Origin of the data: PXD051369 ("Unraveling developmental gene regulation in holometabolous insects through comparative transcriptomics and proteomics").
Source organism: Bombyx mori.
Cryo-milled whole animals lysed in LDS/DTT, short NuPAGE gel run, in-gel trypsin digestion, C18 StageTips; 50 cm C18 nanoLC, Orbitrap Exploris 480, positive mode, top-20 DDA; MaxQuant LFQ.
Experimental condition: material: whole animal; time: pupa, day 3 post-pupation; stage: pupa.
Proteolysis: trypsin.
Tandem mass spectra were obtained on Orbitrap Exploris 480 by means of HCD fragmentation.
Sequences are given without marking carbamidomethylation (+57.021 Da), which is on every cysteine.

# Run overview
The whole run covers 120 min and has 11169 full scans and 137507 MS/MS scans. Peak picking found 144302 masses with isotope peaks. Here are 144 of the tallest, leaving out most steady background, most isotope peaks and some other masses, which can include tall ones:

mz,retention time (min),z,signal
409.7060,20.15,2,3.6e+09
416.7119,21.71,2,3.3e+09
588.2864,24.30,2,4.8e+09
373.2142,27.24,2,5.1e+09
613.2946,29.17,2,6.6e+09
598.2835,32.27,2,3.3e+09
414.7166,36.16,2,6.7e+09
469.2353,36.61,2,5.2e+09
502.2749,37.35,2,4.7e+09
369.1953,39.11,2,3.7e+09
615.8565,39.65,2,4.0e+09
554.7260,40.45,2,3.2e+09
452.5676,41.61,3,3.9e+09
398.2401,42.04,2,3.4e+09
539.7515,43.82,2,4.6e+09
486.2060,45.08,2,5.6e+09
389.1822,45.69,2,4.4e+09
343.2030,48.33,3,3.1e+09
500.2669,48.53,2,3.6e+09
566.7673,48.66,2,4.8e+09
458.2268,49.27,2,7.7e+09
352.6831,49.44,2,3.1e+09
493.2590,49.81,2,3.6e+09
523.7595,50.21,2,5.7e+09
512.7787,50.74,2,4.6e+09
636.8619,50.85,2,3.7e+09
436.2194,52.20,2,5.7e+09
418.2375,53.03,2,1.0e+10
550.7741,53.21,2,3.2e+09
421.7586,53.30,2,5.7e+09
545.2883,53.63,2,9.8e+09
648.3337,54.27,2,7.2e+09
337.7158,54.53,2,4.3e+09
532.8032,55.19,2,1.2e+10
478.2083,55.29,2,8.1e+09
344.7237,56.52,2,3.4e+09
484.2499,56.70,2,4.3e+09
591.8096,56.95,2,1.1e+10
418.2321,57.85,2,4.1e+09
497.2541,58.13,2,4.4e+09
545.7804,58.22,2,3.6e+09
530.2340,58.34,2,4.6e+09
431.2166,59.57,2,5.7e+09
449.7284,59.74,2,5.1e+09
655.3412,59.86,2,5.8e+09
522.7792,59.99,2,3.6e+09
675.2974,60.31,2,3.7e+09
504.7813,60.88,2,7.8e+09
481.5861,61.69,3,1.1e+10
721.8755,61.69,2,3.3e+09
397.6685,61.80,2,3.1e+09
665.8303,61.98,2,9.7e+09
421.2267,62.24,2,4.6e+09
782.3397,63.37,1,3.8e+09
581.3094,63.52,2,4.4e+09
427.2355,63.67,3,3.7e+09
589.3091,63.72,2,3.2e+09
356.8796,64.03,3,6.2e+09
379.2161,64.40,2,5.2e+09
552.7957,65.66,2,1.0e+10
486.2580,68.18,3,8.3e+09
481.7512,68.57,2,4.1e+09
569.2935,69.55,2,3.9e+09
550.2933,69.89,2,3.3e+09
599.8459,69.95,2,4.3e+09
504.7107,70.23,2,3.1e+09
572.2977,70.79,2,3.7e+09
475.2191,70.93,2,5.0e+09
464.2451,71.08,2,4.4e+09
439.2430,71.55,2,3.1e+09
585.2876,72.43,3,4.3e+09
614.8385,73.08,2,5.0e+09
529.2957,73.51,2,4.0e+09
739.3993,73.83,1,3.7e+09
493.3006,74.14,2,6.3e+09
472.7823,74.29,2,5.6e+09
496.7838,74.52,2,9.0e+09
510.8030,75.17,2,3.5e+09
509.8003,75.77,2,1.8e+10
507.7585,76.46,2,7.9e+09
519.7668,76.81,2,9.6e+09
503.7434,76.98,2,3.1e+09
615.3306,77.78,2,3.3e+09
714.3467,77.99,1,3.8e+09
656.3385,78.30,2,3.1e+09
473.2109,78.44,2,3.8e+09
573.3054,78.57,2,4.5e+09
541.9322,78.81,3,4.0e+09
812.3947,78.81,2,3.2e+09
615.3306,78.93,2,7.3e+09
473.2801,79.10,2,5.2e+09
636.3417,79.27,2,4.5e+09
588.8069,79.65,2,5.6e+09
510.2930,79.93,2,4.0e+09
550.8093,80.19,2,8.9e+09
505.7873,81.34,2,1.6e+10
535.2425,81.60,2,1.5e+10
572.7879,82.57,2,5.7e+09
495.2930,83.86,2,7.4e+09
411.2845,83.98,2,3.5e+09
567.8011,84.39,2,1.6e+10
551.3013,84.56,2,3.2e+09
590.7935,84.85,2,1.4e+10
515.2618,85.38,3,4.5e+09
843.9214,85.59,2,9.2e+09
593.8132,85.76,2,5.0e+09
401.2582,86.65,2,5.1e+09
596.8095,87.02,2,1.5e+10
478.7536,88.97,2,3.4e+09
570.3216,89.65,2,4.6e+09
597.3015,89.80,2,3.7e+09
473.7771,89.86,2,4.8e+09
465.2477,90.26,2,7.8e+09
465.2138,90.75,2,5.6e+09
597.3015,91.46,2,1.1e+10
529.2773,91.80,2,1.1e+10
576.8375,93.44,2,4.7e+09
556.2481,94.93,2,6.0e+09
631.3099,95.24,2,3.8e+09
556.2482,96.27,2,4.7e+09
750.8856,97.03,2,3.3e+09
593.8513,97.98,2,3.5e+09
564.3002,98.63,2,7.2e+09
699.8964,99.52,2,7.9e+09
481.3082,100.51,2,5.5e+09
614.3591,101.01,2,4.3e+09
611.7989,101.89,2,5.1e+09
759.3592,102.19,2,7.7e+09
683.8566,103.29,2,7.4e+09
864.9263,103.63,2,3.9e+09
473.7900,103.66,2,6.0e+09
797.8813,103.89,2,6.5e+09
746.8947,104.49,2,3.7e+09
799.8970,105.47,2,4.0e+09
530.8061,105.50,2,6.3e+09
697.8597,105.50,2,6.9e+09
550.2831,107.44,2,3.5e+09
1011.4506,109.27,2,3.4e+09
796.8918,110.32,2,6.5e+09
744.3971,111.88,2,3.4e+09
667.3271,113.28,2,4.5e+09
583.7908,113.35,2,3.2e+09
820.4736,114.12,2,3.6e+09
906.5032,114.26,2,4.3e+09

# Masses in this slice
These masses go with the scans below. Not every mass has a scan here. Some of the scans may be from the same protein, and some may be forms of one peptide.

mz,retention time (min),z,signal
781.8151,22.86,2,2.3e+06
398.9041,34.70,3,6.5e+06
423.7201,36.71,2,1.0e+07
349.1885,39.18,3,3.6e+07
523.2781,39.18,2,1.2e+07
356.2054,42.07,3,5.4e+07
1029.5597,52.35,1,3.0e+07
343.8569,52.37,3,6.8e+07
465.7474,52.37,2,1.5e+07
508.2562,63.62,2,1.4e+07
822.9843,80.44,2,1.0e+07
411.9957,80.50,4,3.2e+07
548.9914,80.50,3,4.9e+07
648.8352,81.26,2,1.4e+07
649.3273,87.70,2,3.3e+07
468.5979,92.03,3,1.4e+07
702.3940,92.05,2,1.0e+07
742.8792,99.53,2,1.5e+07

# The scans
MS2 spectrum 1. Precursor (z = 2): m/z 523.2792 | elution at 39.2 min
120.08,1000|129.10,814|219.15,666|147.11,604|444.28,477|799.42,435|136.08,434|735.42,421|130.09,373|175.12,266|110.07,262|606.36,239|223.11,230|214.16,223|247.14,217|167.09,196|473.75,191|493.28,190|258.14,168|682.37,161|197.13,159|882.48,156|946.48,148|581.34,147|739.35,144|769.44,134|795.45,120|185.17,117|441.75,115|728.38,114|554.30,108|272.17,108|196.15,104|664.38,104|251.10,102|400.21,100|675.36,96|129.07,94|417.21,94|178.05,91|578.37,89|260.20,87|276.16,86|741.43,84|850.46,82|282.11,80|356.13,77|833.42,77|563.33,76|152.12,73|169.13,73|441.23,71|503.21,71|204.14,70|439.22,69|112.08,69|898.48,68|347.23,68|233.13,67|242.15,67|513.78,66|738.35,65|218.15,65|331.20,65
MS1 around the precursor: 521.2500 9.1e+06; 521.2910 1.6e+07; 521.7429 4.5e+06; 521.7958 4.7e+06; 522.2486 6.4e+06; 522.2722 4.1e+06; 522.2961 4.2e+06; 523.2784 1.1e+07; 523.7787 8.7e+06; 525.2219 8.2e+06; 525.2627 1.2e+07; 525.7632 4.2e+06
Putative peptide: VFAM(ox)HPSLK
Conf.: 0.99
Protein: Acidic leucine-rich nuclear phosphoprotein 32 family member A (A0A8R2G6X4)
What each peak is:
immonium H: 110.07
immonium F: 120.08
y1-18: 129.10
y1-17: 130.09
y1: 147.11
a2: 219.15
b2: 247.14
y2: 260.20
y3: 347.23
y7^2: 400.21
b8-18^2: 441.23
y8-64^2: 441.75
y4: 444.28
y8^2: 473.75
y5-18: 563.33
y5: 581.34
y6-64: 664.38
y6: 728.38
y7-64: 735.42
y7: 799.42
y8-64: 882.48
y8: 946.48

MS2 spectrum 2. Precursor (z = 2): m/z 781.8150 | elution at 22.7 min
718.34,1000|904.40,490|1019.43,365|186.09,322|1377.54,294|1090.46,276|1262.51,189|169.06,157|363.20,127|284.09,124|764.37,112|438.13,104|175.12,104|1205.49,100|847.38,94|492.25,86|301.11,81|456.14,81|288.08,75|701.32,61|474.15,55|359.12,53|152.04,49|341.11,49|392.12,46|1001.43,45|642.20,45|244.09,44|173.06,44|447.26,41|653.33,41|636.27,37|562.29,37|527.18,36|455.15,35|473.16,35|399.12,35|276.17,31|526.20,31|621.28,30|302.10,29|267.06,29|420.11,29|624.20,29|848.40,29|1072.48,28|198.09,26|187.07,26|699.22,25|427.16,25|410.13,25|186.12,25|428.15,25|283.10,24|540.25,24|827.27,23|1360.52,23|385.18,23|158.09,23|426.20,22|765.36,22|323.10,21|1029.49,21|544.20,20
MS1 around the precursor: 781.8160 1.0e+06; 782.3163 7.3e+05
Putative peptide: GQDGDADGEPEESTR
Conf.: 0.99
Protein: Acidic leucine-rich nuclear phosphoprotein 32 family member A (A0A8R2G6X4)
What each peak is:
a2: 158.09
b2-17: 169.06
DG internal: 173.06
y1: 175.12
b2: 186.09
DA internal: 187.07
QD internal: 244.09
y2: 276.17
b3-18: 283.10
b3-17: 284.09
DGD internal: 288.08
b3: 301.11
b4-17: 341.11
DGDA internal: 359.12
y3: 363.20
b5-18: 455.15
b5-17: 456.14
b5: 473.16
y4: 492.25
b6-18: 526.20
b6-17: 527.18
b6: 544.20
y5: 621.28
b7-17: 642.20
b8-17: 699.22
y6-17: 701.32
y6: 718.34
b9-18: 827.27
y7: 847.38
y8: 904.40
y9-18: 1001.43
y9: 1019.43
y10: 1090.46
y11: 1205.49
y12: 1262.51
y13-17: 1360.52
y13: 1377.54

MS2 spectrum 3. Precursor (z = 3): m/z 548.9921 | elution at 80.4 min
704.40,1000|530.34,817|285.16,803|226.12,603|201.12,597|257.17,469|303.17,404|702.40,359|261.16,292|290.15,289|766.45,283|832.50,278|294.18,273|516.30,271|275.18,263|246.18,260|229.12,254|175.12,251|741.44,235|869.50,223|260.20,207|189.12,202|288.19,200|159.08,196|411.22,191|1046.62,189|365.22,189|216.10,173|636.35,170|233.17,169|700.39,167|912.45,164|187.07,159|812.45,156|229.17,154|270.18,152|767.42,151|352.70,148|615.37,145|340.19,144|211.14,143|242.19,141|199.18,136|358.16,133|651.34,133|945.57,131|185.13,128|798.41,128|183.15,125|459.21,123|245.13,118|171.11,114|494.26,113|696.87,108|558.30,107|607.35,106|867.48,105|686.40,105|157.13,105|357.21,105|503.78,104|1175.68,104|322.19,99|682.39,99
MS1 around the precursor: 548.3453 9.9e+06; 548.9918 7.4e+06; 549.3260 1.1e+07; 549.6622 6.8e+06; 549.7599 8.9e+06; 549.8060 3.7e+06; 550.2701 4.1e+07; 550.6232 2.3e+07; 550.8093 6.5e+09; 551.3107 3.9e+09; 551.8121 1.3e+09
Putative peptide: IKDLETLKPLEAFK
Conf.: 0.99
Protein: Acidic leucine-rich nuclear phosphoprotein 32 family member A (A0A8R2G6X4)
What each peak is:
b2: 242.19
y2: 294.18
b3-17: 340.19
y6^2: 352.70
b3: 357.21
DLE internal: 358.16
y3: 365.22
PLEA internal: 411.22
DLET internal: 459.21
y4: 494.26
PLEAF internal: 558.30
y5: 607.35
b6-18: 682.39
y6-18: 686.40
b6: 700.39
y12^2: 702.40
y6: 704.40
y13^2: 766.45
y7: 832.50
y8: 945.57
y9: 1046.62
y10: 1175.68

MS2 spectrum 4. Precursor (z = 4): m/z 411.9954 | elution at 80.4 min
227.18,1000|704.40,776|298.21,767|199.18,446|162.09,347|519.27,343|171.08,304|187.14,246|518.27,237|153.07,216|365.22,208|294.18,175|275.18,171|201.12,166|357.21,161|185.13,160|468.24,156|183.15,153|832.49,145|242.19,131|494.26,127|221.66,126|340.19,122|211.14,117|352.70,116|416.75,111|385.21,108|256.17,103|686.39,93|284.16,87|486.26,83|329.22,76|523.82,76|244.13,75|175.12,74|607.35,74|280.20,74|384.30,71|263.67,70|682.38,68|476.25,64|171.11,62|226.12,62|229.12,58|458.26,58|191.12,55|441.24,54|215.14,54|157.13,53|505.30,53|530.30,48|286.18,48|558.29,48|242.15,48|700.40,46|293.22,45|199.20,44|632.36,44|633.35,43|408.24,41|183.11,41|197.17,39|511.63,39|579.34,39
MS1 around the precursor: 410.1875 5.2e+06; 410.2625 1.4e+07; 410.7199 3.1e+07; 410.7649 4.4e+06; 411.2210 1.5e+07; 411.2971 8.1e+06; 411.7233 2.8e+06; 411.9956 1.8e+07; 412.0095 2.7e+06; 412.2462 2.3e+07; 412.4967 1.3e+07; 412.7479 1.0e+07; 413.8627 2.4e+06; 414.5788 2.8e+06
The same neutral mass as scan 3, in a different charge state and at about the same time. Recurring here: scan 3's b6, y2, y3, y4, y5, y6, y6^2 and y7.
Putative peptide: IKDLETLKPLEAFK
Conf.: 0.99
Protein: Acidic leucine-rich nuclear phosphoprotein 32 family member A (A0A8R2G6X4)
What each peak is:
y3^2: 183.11
b2: 242.19
y2: 294.18
a3: 329.22
b3-17: 340.19
y6^2: 352.70
b3: 357.21
y3: 365.22
y7-17^2: 408.24
y7^2: 416.75
y4-18: 476.25
KDLE internal: 486.26
y4: 494.26
y9^2: 523.82
PLEAF internal: 558.29
y10-18^2: 579.34
y5: 607.35
b11-17^2: 632.36
b6-18: 682.38
y6-18: 686.39
b6: 700.40
y6: 704.40
y7: 832.49

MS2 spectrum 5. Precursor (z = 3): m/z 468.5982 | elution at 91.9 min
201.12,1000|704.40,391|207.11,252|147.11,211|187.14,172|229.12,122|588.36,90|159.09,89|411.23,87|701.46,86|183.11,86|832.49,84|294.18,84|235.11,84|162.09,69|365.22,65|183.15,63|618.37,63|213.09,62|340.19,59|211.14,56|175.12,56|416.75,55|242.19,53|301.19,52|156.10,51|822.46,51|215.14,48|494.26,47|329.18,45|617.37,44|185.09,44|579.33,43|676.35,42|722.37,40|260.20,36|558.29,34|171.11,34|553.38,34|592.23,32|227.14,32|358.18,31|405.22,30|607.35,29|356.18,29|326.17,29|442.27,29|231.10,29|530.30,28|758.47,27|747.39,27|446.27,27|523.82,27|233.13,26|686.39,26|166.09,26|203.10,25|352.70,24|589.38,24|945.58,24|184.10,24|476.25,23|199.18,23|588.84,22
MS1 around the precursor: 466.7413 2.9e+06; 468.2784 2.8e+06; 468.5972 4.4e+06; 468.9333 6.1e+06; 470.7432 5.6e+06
Against scan 4, this peptide measures about 241.18 Da lighter. Shared peaks include that scan's y3^2, y4, y5, y6, y6^2, y7, y7^2 and y9^2.
Putative peptide: DLETLKPLEAFK
Conf.: 0.99
Protein: Acidic leucine-rich nuclear phosphoprotein 32 family member A (A0A8R2G6X4)
What each peak is:
y1: 147.11
y3^2: 183.11
PL-28 internal: 183.15
TL-28 internal: 187.14
a2: 201.12
ET-28 internal: 203.10
PL internal: 211.14
ET-18 internal: 213.09
TL internal: 215.14
b2: 229.12
ET internal: 231.10
LK internal: 242.19
y2: 294.18
PLE internal: 340.19
y6^2: 352.70
y3: 365.22
PLEA internal: 411.23
y7^2: 416.75
y4-18: 476.25
y4: 494.26
y9^2: 523.82
PLEAF internal: 558.29
y10-18^2: 579.33
y5: 607.35
y6-18: 686.39
y6: 704.40
y7: 832.49
y8: 945.58

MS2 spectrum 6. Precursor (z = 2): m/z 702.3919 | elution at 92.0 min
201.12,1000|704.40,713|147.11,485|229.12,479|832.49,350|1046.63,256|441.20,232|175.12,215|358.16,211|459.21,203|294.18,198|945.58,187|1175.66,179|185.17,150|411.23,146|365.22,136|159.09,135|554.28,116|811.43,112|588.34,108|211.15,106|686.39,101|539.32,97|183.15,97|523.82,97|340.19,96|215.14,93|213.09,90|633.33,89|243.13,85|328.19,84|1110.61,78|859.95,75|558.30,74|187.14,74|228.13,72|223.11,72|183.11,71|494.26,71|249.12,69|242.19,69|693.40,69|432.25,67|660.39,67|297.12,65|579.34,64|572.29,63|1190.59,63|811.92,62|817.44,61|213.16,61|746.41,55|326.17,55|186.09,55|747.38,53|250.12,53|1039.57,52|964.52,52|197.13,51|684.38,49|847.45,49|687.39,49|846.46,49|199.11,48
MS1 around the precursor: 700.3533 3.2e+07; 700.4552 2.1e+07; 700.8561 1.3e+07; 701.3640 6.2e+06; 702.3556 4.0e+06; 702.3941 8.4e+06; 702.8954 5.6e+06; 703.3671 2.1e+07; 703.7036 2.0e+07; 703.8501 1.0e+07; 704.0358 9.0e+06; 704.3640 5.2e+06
The same neutral mass as scan 5, in a different charge state and at about the same time. Recurring here: scan 5's y1, y2, y3, y4, y6, y7, y8 and y9^2.
Putative peptide: DLETLKPLEAFK
Conf.: 0.99
Protein: Acidic leucine-rich nuclear phosphoprotein 32 family member A (A0A8R2G6X4)
What each peak is:
y1: 147.11
PL-28 internal: 183.15
TL-28 internal: 187.14
TL-18 internal: 197.13
a2: 201.12
PL internal: 211.15
TL internal: 215.14
b2: 229.12
LK internal: 242.19
LE internal: 243.13
y2: 294.18
b3: 358.16
y3: 365.22
PLEA internal: 411.23
b4-18: 441.20
b4: 459.21
y4: 494.26
y9^2: 523.82
b5-18: 554.28
PLEAF internal: 558.30
b5: 572.29
y10-18^2: 579.34
y10^2: 588.34
y6-18: 686.39
y6: 704.40
y7: 832.49
y8: 945.58
b9: 1039.57
y9: 1046.63
b10: 1110.61
y10: 1175.66
Likely interfering peptide: MANFNEKPVIFALSNPTSK, 3+, precursor 703.37. Ions: y4 432.25, y6 633.33, y7 746.41, y8 817.44, y9 964.52

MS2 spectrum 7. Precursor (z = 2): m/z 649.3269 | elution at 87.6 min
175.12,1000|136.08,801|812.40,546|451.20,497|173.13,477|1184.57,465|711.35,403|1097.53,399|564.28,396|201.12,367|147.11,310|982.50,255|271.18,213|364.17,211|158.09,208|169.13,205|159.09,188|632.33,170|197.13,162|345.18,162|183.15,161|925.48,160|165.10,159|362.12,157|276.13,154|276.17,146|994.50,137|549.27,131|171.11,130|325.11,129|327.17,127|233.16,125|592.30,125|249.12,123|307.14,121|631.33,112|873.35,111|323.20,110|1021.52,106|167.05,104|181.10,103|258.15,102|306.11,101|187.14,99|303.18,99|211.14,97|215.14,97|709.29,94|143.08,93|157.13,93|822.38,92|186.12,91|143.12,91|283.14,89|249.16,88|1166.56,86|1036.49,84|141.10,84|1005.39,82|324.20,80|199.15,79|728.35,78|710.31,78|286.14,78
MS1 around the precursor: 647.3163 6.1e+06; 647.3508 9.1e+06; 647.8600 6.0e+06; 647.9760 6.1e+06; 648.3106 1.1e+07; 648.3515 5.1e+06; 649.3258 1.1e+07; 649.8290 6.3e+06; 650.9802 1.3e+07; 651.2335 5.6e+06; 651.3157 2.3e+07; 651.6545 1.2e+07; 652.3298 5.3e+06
Putative peptide: ISN(deam)GLTFLSGCK
Conf.: 0.99
Protein: Acidic leucine-rich nuclear phosphoprotein 32 family member A (A0A8R2G6X4)
What each peak is:
y1: 147.11
a2: 173.13
b2: 201.12
LSG internal: 258.15
N(deam)GL internal: 286.14
y2: 307.14
y3: 364.17
y4: 451.20
y10^2: 549.27
y5: 564.28
y6: 711.35
y7: 812.40
y8: 925.48
y9: 982.50
y10: 1097.53
y11-18: 1166.56
y11: 1184.57

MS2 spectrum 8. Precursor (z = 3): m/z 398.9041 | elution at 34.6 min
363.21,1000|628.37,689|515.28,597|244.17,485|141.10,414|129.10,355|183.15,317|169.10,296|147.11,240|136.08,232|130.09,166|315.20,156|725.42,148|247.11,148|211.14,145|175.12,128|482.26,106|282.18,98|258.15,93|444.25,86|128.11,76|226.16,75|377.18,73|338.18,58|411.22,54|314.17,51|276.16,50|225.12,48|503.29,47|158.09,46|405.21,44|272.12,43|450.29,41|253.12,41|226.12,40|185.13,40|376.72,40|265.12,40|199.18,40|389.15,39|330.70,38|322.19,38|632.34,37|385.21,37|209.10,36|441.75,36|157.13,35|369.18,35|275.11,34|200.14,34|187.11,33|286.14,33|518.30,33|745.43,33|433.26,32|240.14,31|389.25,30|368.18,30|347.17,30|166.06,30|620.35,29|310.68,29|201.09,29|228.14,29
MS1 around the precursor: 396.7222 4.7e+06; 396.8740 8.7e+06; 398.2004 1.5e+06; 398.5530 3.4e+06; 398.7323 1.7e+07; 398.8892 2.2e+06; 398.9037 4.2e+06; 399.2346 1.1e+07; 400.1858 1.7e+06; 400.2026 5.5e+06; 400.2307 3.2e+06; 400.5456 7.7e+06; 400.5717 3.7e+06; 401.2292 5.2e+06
Putative peptide: KLAHLNLSGNK
Conf.: 0.90
Protein: Acidic leucine-rich nuclear phosphoprotein 32 family member A (A0A8R2G6X4)
What each peak is:
y1-18: 129.10
y1-17: 130.09
y1: 147.11
b5^2: 282.18
b6-17^2: 330.70
y4: 405.21
b4-17: 433.26
y8^2: 441.75
b4: 450.29
y5: 518.30
y6: 632.34
y7: 745.43
Likely interfering peptide: APLAEAPK, 2+, precursor 398.73. Ions: b2 169.10, y2 244.17, y3 315.20, y4 444.25, b5 482.26, y5 515.28, y6 628.37, y7 725.42

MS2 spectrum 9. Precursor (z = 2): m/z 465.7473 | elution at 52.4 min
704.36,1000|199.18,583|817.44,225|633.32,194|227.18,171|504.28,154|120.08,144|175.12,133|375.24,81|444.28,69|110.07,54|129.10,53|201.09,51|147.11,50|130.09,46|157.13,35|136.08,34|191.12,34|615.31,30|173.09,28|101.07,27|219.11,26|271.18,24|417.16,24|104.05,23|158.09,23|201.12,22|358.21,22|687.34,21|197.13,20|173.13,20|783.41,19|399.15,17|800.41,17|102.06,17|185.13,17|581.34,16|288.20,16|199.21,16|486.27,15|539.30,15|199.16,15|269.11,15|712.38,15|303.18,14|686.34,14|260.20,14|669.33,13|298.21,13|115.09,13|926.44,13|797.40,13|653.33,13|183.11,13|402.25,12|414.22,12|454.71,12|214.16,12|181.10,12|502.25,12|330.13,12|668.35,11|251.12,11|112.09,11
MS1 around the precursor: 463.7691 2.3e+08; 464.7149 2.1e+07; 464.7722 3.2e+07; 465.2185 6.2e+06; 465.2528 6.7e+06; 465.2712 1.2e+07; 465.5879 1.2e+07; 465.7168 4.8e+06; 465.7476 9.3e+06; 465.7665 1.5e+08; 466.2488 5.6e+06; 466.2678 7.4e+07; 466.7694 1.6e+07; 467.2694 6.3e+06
Relative to scan 1, the neutral mass is about 115.06 Da lighter. The peaks in common include that scan's y1, y2, y4 and y5.
Putative peptide: FAMHPSLK
Conf.: 0.90
Protein: Acidic leucine-rich nuclear phosphoprotein 32 family member A (A0A8R2G6X4)
What each peak is:
immonium M: 104.05
immonium H: 110.07
immonium F: 120.08
y1-18: 129.10
y1-17: 130.09
y1: 147.11
a2: 191.12
b2: 219.11
y2: 260.20
y4: 444.28
y5: 581.34
y6: 712.38
y7: 783.41

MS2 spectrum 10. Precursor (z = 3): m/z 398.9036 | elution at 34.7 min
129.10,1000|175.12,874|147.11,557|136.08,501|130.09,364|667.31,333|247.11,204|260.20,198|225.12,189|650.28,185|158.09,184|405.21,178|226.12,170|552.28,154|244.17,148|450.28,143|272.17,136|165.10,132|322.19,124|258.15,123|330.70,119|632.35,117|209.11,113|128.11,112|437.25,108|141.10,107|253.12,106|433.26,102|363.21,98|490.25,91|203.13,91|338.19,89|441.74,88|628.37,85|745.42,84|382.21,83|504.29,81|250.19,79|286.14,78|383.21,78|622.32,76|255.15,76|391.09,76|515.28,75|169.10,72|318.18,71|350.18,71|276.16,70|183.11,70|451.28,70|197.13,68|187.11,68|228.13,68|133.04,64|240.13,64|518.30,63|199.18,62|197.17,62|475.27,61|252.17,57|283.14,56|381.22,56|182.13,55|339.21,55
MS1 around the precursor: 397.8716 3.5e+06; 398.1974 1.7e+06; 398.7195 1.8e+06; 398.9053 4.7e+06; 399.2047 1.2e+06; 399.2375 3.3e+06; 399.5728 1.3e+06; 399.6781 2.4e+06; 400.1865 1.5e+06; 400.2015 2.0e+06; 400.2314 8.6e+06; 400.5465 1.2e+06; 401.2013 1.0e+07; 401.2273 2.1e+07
Same precursor as scan 8 and at about the same time. Recurring here: that scan's b4, y1, y4, y5, y6, y7 and y8^2.
Putative peptide: KLAHLNLSGNK
Conf.: 0.99
Protein: Acidic leucine-rich nuclear phosphoprotein 32 family member A (A0A8R2G6X4)
What each peak is:
y1-18: 129.10
y1-17: 130.09
y1: 147.11
LSG-18 internal: 240.13
LSG internal: 258.15
y3: 318.18
LAH internal: 322.19
b6-17^2: 330.70
b6^2: 339.21
y4: 405.21
b4-17: 433.26
y8^2: 441.74
b4: 450.28
y5: 518.30
y6: 632.35
y7: 745.42

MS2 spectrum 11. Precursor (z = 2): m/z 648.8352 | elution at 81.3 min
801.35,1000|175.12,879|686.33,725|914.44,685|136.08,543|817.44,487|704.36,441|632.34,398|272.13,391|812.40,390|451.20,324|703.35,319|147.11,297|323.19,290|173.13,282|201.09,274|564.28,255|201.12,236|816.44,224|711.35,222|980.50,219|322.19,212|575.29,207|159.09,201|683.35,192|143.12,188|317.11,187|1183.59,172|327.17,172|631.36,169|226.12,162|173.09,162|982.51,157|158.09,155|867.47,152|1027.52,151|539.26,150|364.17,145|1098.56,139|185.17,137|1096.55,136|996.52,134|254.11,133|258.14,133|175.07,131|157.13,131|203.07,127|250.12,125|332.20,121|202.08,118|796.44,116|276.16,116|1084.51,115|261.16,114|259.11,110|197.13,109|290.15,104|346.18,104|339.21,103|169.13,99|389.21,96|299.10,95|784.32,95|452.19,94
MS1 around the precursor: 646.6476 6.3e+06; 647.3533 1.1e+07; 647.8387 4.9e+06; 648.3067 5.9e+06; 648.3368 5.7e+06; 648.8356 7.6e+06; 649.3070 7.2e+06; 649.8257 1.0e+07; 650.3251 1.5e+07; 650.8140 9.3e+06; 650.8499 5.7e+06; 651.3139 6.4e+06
Against scan 7, the neutral mass is about 0.98 Da lighter. Recurring here: scan 7's b2, y1, y3, y4, y5, y6, y7 and y9. Moved by the same mass: scan 7's y10 to 1096.55, y11 to 1183.59.
Putative peptide: ISNGLTFLSGCK
Conf.: 0.99
Protein: Acidic leucine-rich nuclear phosphoprotein 32 family member A (A0A8R2G6X4)
What each peak is:
y1: 147.11
a2: 173.13
b2: 201.12
y3: 364.17
y4: 451.20
y5: 564.28
y6: 711.35
y7: 812.40
y9: 982.51
y10: 1096.55
y11: 1183.59
Likely interfering peptide: DSNYIQWVDR, 2+, precursor 648.31. Ions: y1 175.12, b2 203.07, y2 290.15, b3 317.11, y3 389.21, y4 575.29, y5 703.35, y6 816.44

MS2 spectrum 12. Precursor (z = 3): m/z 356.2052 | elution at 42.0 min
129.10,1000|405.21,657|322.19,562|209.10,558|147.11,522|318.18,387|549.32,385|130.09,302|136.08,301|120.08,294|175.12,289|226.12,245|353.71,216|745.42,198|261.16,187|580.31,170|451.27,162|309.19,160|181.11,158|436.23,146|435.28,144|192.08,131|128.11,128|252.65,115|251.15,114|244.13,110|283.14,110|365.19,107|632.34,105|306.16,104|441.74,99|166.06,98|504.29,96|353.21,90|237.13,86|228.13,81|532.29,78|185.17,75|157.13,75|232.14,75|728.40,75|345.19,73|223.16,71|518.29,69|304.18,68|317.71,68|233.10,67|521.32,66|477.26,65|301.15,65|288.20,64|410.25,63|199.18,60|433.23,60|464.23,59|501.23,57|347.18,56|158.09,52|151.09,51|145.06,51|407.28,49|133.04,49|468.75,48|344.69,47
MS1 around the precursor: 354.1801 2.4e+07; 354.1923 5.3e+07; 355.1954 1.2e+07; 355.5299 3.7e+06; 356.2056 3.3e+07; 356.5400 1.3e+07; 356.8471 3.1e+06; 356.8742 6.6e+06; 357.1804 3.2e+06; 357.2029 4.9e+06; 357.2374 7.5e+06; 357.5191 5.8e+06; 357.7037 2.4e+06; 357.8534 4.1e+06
Compared with scan 10, the neutral mass is about 128.10 Da lighter. Shared peaks include scan 10's y1, y3, y4, y5, y6, y7 and y8^2. Shifted by that mass: that scan's b4 to 322.19 (b3 here).
Putative peptide: LAHLNLSGNK
Conf.: 0.99
Protein: Acidic leucine-rich nuclear phosphoprotein 32 family member A (A0A8R2G6X4)
What each peak is:
y1-18: 129.10
y1-17: 130.09
SG internal: 145.06
y1: 147.11
a2: 157.13
AH-28 internal: 181.11
AH internal: 209.10
HL-28 internal: 223.16
LN internal: 228.13
y2-17: 244.13
HL internal: 251.15
y2: 261.16
y3-17: 301.15
b3-18: 304.18
y3: 318.18
b3: 322.19
HLN internal: 365.19
y4: 405.21
y8-17^2: 433.23
y8^2: 441.74
y9-17^2: 468.75
y9^2: 477.26
y5: 518.29
a5: 521.32
b5-17: 532.29
b5: 549.32
y6: 632.34
y7-17: 728.40
y7: 745.42

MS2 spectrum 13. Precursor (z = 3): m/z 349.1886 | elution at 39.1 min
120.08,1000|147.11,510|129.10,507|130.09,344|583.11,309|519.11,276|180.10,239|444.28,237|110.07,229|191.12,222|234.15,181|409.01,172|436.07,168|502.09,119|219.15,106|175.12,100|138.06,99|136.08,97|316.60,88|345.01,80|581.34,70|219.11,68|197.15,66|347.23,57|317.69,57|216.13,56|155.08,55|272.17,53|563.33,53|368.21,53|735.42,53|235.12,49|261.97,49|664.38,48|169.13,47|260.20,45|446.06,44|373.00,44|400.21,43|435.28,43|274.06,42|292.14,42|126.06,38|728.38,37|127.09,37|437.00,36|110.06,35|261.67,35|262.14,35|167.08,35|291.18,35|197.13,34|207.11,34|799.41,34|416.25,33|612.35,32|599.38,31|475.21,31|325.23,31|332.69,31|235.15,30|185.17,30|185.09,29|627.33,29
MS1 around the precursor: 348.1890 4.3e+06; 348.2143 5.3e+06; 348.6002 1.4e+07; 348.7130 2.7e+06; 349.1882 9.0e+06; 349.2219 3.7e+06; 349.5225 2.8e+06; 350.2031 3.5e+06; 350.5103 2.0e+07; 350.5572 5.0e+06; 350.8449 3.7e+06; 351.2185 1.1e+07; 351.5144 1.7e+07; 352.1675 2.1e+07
Same neutral mass as scan 1, in a different charge state and at about the same time. Recurring here: scan 1's y1, y2, y3, y4, y5, y6, y7 and y7^2.
Putative peptide: VFAM(ox)HPSLK
Conf.: 0.99
Protein: Acidic leucine-rich nuclear phosphoprotein 32 family member A (A0A8R2G6X4)
What each peak is:
immonium H: 110.07
immonium F: 120.08
y1-18: 129.10
y1-17: 130.09
y1: 147.11
PS-18 internal: 167.08
PS internal: 185.09
FA-28 internal: 191.12
FA internal: 219.11
a2: 219.15
HP internal: 235.12
y2: 260.20
y5^2: 291.18
y3: 347.23
y7-64^2: 368.21
y7^2: 400.21
y4: 444.28
y5-18: 563.33
y5: 581.34
y6-64: 664.38
y6: 728.38
y7-64: 735.42
y7: 799.41

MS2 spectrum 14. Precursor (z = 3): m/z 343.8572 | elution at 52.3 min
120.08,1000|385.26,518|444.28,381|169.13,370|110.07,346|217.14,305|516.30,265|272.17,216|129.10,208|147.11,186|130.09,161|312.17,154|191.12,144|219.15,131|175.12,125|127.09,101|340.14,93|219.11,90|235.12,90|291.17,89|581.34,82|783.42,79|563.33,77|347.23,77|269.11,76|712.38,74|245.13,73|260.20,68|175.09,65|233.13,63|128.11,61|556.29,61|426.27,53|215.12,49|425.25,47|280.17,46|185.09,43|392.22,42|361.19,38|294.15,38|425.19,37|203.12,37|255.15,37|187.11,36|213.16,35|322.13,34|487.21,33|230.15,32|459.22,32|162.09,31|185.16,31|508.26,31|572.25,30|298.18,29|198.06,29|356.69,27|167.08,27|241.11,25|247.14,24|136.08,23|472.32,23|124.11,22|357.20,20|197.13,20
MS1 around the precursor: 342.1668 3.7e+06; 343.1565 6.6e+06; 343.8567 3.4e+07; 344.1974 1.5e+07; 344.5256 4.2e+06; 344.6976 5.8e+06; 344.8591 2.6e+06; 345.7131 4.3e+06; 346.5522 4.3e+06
Against scan 1, the neutral mass is about 15.99 Da lighter. The peaks in common include scan 1's b2, y1, y2, y3, y4 and y5. Shifted by that mass, divided by the ion's charge: scan 1's y6 to 712.38, y7 to 783.42, y7^2 to 392.22.
Putative peptide: VFAMHPSLK
Conf.: 0.99
Protein: Acidic leucine-rich nuclear phosphoprotein 32 family member A (A0A8R2G6X4)
What each peak is:
immonium H: 110.07
immonium F: 120.08
y1-18: 129.10
y1-17: 130.09
y1: 147.11
PS-18 internal: 167.08
PS internal: 185.09
FA-28 internal: 191.12
FA internal: 219.11
a2: 219.15
HP internal: 235.12
MH-28 internal: 241.11
b2: 247.14
y2: 260.20
MH internal: 269.11
PSL-18 internal: 280.17
y5^2: 291.17
PSL internal: 298.18
AMH internal: 340.14
y3: 347.23
y6^2: 356.69
y7^2: 392.22
y4-18: 426.27
y4: 444.28
FAMH internal: 487.21
y5-18: 563.33
y5: 581.34
y6: 712.38
y7: 783.42

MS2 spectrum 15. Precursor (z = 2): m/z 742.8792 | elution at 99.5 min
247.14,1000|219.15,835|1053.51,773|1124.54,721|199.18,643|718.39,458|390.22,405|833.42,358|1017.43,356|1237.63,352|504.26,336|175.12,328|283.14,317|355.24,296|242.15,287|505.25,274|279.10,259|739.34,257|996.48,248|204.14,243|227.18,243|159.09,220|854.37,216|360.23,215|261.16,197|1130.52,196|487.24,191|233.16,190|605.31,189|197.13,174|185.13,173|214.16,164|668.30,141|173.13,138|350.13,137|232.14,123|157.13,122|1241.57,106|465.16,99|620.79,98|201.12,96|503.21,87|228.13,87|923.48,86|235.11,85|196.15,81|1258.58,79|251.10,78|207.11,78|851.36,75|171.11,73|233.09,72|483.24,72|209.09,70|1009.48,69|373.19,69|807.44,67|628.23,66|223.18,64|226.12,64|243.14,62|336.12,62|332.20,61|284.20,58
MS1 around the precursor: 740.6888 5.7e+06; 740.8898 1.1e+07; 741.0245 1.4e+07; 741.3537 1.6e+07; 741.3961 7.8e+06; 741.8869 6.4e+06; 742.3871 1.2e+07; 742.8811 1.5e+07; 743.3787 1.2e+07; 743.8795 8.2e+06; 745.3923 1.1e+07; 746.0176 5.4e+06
Putative peptide: LIQLYDAYDWGK
Conf.: 0.99
Protein: Protein kinase domain-containing protein (A0A8R2HPK1)
What each peak is:
immonium W: 159.09
a2: 199.18
y2: 204.14
b2: 227.18
YDA internal: 350.13
b3: 355.24
y3-17: 373.19
y3: 390.22
DAYD internal: 465.16
y4-18: 487.24
y4: 505.25
y10-18^2: 620.79
y5: 668.30
y6: 739.34
y7: 854.37
y8: 1017.43
y9: 1130.52
y10: 1258.58
Likely interfering peptide: VFLAGYDLTPTMR, 2+, precursor 742.38. Ions: y1 175.12, b2 247.14, b3 360.23, y4 504.26, y5 605.31, y6 718.39, y7 833.42, y8 996.48, y9 1053.51, y10 1124.54, y11 1237.63

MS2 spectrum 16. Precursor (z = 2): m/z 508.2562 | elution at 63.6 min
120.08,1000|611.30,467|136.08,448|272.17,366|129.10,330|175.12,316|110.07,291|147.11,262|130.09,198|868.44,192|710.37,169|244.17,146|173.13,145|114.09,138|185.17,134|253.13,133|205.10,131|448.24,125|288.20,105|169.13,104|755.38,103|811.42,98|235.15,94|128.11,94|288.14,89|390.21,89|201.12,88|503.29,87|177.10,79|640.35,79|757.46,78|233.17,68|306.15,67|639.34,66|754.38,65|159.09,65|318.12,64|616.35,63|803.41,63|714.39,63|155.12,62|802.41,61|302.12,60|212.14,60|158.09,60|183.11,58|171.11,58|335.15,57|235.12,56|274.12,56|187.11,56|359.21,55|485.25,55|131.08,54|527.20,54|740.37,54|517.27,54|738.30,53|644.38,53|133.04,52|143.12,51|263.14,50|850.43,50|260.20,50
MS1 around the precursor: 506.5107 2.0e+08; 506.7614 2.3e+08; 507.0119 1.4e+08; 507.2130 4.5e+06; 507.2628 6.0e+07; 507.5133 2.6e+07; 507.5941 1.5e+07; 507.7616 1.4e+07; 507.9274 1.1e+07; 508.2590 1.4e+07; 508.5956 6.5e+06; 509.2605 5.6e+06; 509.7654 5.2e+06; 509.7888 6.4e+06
Putative peptide: FGTVYLCR
Conf.: 0.99
Protein: Protein kinase domain-containing protein (A0A8R2HPK1)
What each peak is:
immonium F: 120.08
immonium C(cam): 133.04
immonium Y: 136.08
y1-17: 158.09
TV-28 internal: 173.13
y1: 175.12
a2: 177.10
TV-18 internal: 183.11
TV internal: 201.12
b2: 205.10
VY-28 internal: 235.15
VY internal: 263.14
LC internal: 274.12
b3-18: 288.14
b3: 306.15
y2-17: 318.12
y2: 335.15
y3: 448.24
y4: 611.30
y5: 710.37
y6: 811.42
y7-18: 850.43
y7: 868.44

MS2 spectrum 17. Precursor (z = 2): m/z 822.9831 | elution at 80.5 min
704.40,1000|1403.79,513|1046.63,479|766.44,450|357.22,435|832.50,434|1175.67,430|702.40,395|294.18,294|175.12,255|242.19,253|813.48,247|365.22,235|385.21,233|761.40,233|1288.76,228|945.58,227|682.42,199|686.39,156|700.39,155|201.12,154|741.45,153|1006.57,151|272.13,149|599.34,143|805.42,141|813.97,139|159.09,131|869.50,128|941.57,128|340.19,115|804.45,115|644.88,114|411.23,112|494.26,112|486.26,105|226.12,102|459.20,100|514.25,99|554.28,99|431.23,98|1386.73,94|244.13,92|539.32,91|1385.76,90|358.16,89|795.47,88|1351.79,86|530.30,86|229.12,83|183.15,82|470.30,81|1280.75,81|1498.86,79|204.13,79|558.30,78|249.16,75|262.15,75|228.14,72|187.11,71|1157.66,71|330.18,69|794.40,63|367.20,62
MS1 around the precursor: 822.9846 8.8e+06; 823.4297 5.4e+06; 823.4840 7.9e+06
Same neutral mass as scan 4, at another charge and at about the same time. Recurring here: scan 4's b2, b3, b6, y2, y3, y4, y6 and y7.
Putative peptide: IKDLETLKPLEAFK
Conf.: 0.99
Protein: Acidic leucine-rich nuclear phosphoprotein 32 family member A (A0A8R2G6X4)
What each peak is:
DL-28 internal: 201.12
DL internal: 229.12
b2: 242.19
KD internal: 244.13
y2: 294.18
b3-17: 340.19
b3: 357.22
DLE internal: 358.16
y3: 365.22
PLEA internal: 411.23
b4: 470.30
KDLE internal: 486.26
y4: 494.26
PLEAF internal: 558.30
b5: 599.34
y11^2: 644.88
y6-18: 686.39
b6: 700.39
y12^2: 702.40
y6: 704.40
y13^2: 766.44
b7-18: 795.47
b7: 813.48
y7: 832.50
b8: 941.57
y8: 945.58
y9: 1046.63
y10-18: 1157.66
y10: 1175.67
b11: 1280.75
y11: 1288.76
b12: 1351.79
y12: 1403.79
b13: 1498.86

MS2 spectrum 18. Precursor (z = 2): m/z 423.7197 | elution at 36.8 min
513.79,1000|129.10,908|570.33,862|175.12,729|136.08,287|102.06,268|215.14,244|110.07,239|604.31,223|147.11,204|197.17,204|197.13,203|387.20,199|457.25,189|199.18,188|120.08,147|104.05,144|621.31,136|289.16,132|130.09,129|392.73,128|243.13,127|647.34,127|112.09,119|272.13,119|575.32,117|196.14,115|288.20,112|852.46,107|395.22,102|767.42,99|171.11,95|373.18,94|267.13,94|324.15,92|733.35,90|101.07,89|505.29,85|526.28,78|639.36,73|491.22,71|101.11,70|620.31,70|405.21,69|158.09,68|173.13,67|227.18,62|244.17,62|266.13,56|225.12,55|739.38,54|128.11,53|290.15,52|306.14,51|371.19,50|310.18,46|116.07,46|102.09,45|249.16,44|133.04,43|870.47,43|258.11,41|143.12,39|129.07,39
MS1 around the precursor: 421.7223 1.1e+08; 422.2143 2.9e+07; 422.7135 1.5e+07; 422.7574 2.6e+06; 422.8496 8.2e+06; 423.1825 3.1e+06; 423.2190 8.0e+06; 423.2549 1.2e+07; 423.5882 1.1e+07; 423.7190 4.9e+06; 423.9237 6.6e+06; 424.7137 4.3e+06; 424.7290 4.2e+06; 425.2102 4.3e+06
Putative peptide: LELSDNR
Conf.: 0.80
Protein: Acidic leucine-rich nuclear phosphoprotein 32 family member A (A0A8R2G6X4), if the peptide is right
What each peak is:
immonium E: 102.06
immonium R-17: 112.09
y1-17: 158.09
y1: 175.12
a2: 215.14
b2-18: 225.12
b2: 243.13
y2-17: 272.13
y2: 289.16
y4: 491.22
y5: 604.31
y6: 733.35

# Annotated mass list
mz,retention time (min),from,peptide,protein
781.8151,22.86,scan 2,GQDGDADGEPEESTR,Acidic leucine-rich nuclear phosphoprotein 32 family member A (A0A8R2G6X4)
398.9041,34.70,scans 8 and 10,KLAHLNLSGNK,Acidic leucine-rich nuclear phosphoprotein 32 family member A (A0A8R2G6X4)
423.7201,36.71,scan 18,LELSDNR (uncertain),"Acidic leucine-rich nuclear phosphoprotein 32 family member A (A0A8R2G6X4), if the peptide is right"
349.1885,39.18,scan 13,VFAM(ox)HPSLK,Acidic leucine-rich nuclear phosphoprotein 32 family member A (A0A8R2G6X4)
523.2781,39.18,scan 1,VFAM(ox)HPSLK,Acidic leucine-rich nuclear phosphoprotein 32 family member A (A0A8R2G6X4)
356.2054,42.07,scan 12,LAHLNLSGNK,Acidic leucine-rich nuclear phosphoprotein 32 family member A (A0A8R2G6X4)
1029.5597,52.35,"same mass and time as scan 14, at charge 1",VFAMHPSLK,Acidic leucine-rich nuclear phosphoprotein 32 family member A (A0A8R2G6X4)
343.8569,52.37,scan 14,VFAMHPSLK,Acidic leucine-rich nuclear phosphoprotein 32 family member A (A0A8R2G6X4)
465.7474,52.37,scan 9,FAMHPSLK,Acidic leucine-rich nuclear phosphoprotein 32 family member A (A0A8R2G6X4)
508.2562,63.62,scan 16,FGTVYLCR,Protein kinase domain-containing protein (A0A8R2HPK1)
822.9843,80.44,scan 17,IKDLETLKPLEAFK,Acidic leucine-rich nuclear phosphoprotein 32 family member A (A0A8R2G6X4)
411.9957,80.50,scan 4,IKDLETLKPLEAFK,Acidic leucine-rich nuclear phosphoprotein 32 family member A (A0A8R2G6X4)
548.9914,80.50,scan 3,IKDLETLKPLEAFK,Acidic leucine-rich nuclear phosphoprotein 32 family member A (A0A8R2G6X4)
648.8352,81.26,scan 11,ISNGLTFLSGCK,Acidic leucine-rich nuclear phosphoprotein 32 family member A (A0A8R2G6X4)
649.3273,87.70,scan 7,ISN(deam)GLTFLSGCK,Acidic leucine-rich nuclear phosphoprotein 32 family member A (A0A8R2G6X4)
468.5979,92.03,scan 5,DLETLKPLEAFK,Acidic leucine-rich nuclear phosphoprotein 32 family member A (A0A8R2G6X4)
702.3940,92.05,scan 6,DLETLKPLEAFK,Acidic leucine-rich nuclear phosphoprotein 32 family member A (A0A8R2G6X4)
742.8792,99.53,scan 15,LIQLYDAYDWGK,Protein kinase domain-containing protein (A0A8R2HPK1)

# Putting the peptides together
- Scans 1, 2, 3, 4, 5, 6, 7, 8, 9, 10, 11, 12, 13, 14 and 17: 8 peptides of Acidic leucine-rich nuclear phosphoprotein 32 family member A (A0A8R2G6X4). These scans cover residues 74-110, 132-140 and 283-297 of its 309 residues. Scan 18 may belong here too.
- Scans 15 and 16: 2 peptides of Protein kinase domain-containing protein (A0A8R2HPK1). These scans cover residues 64-71 and 110-121 of its 673 residues.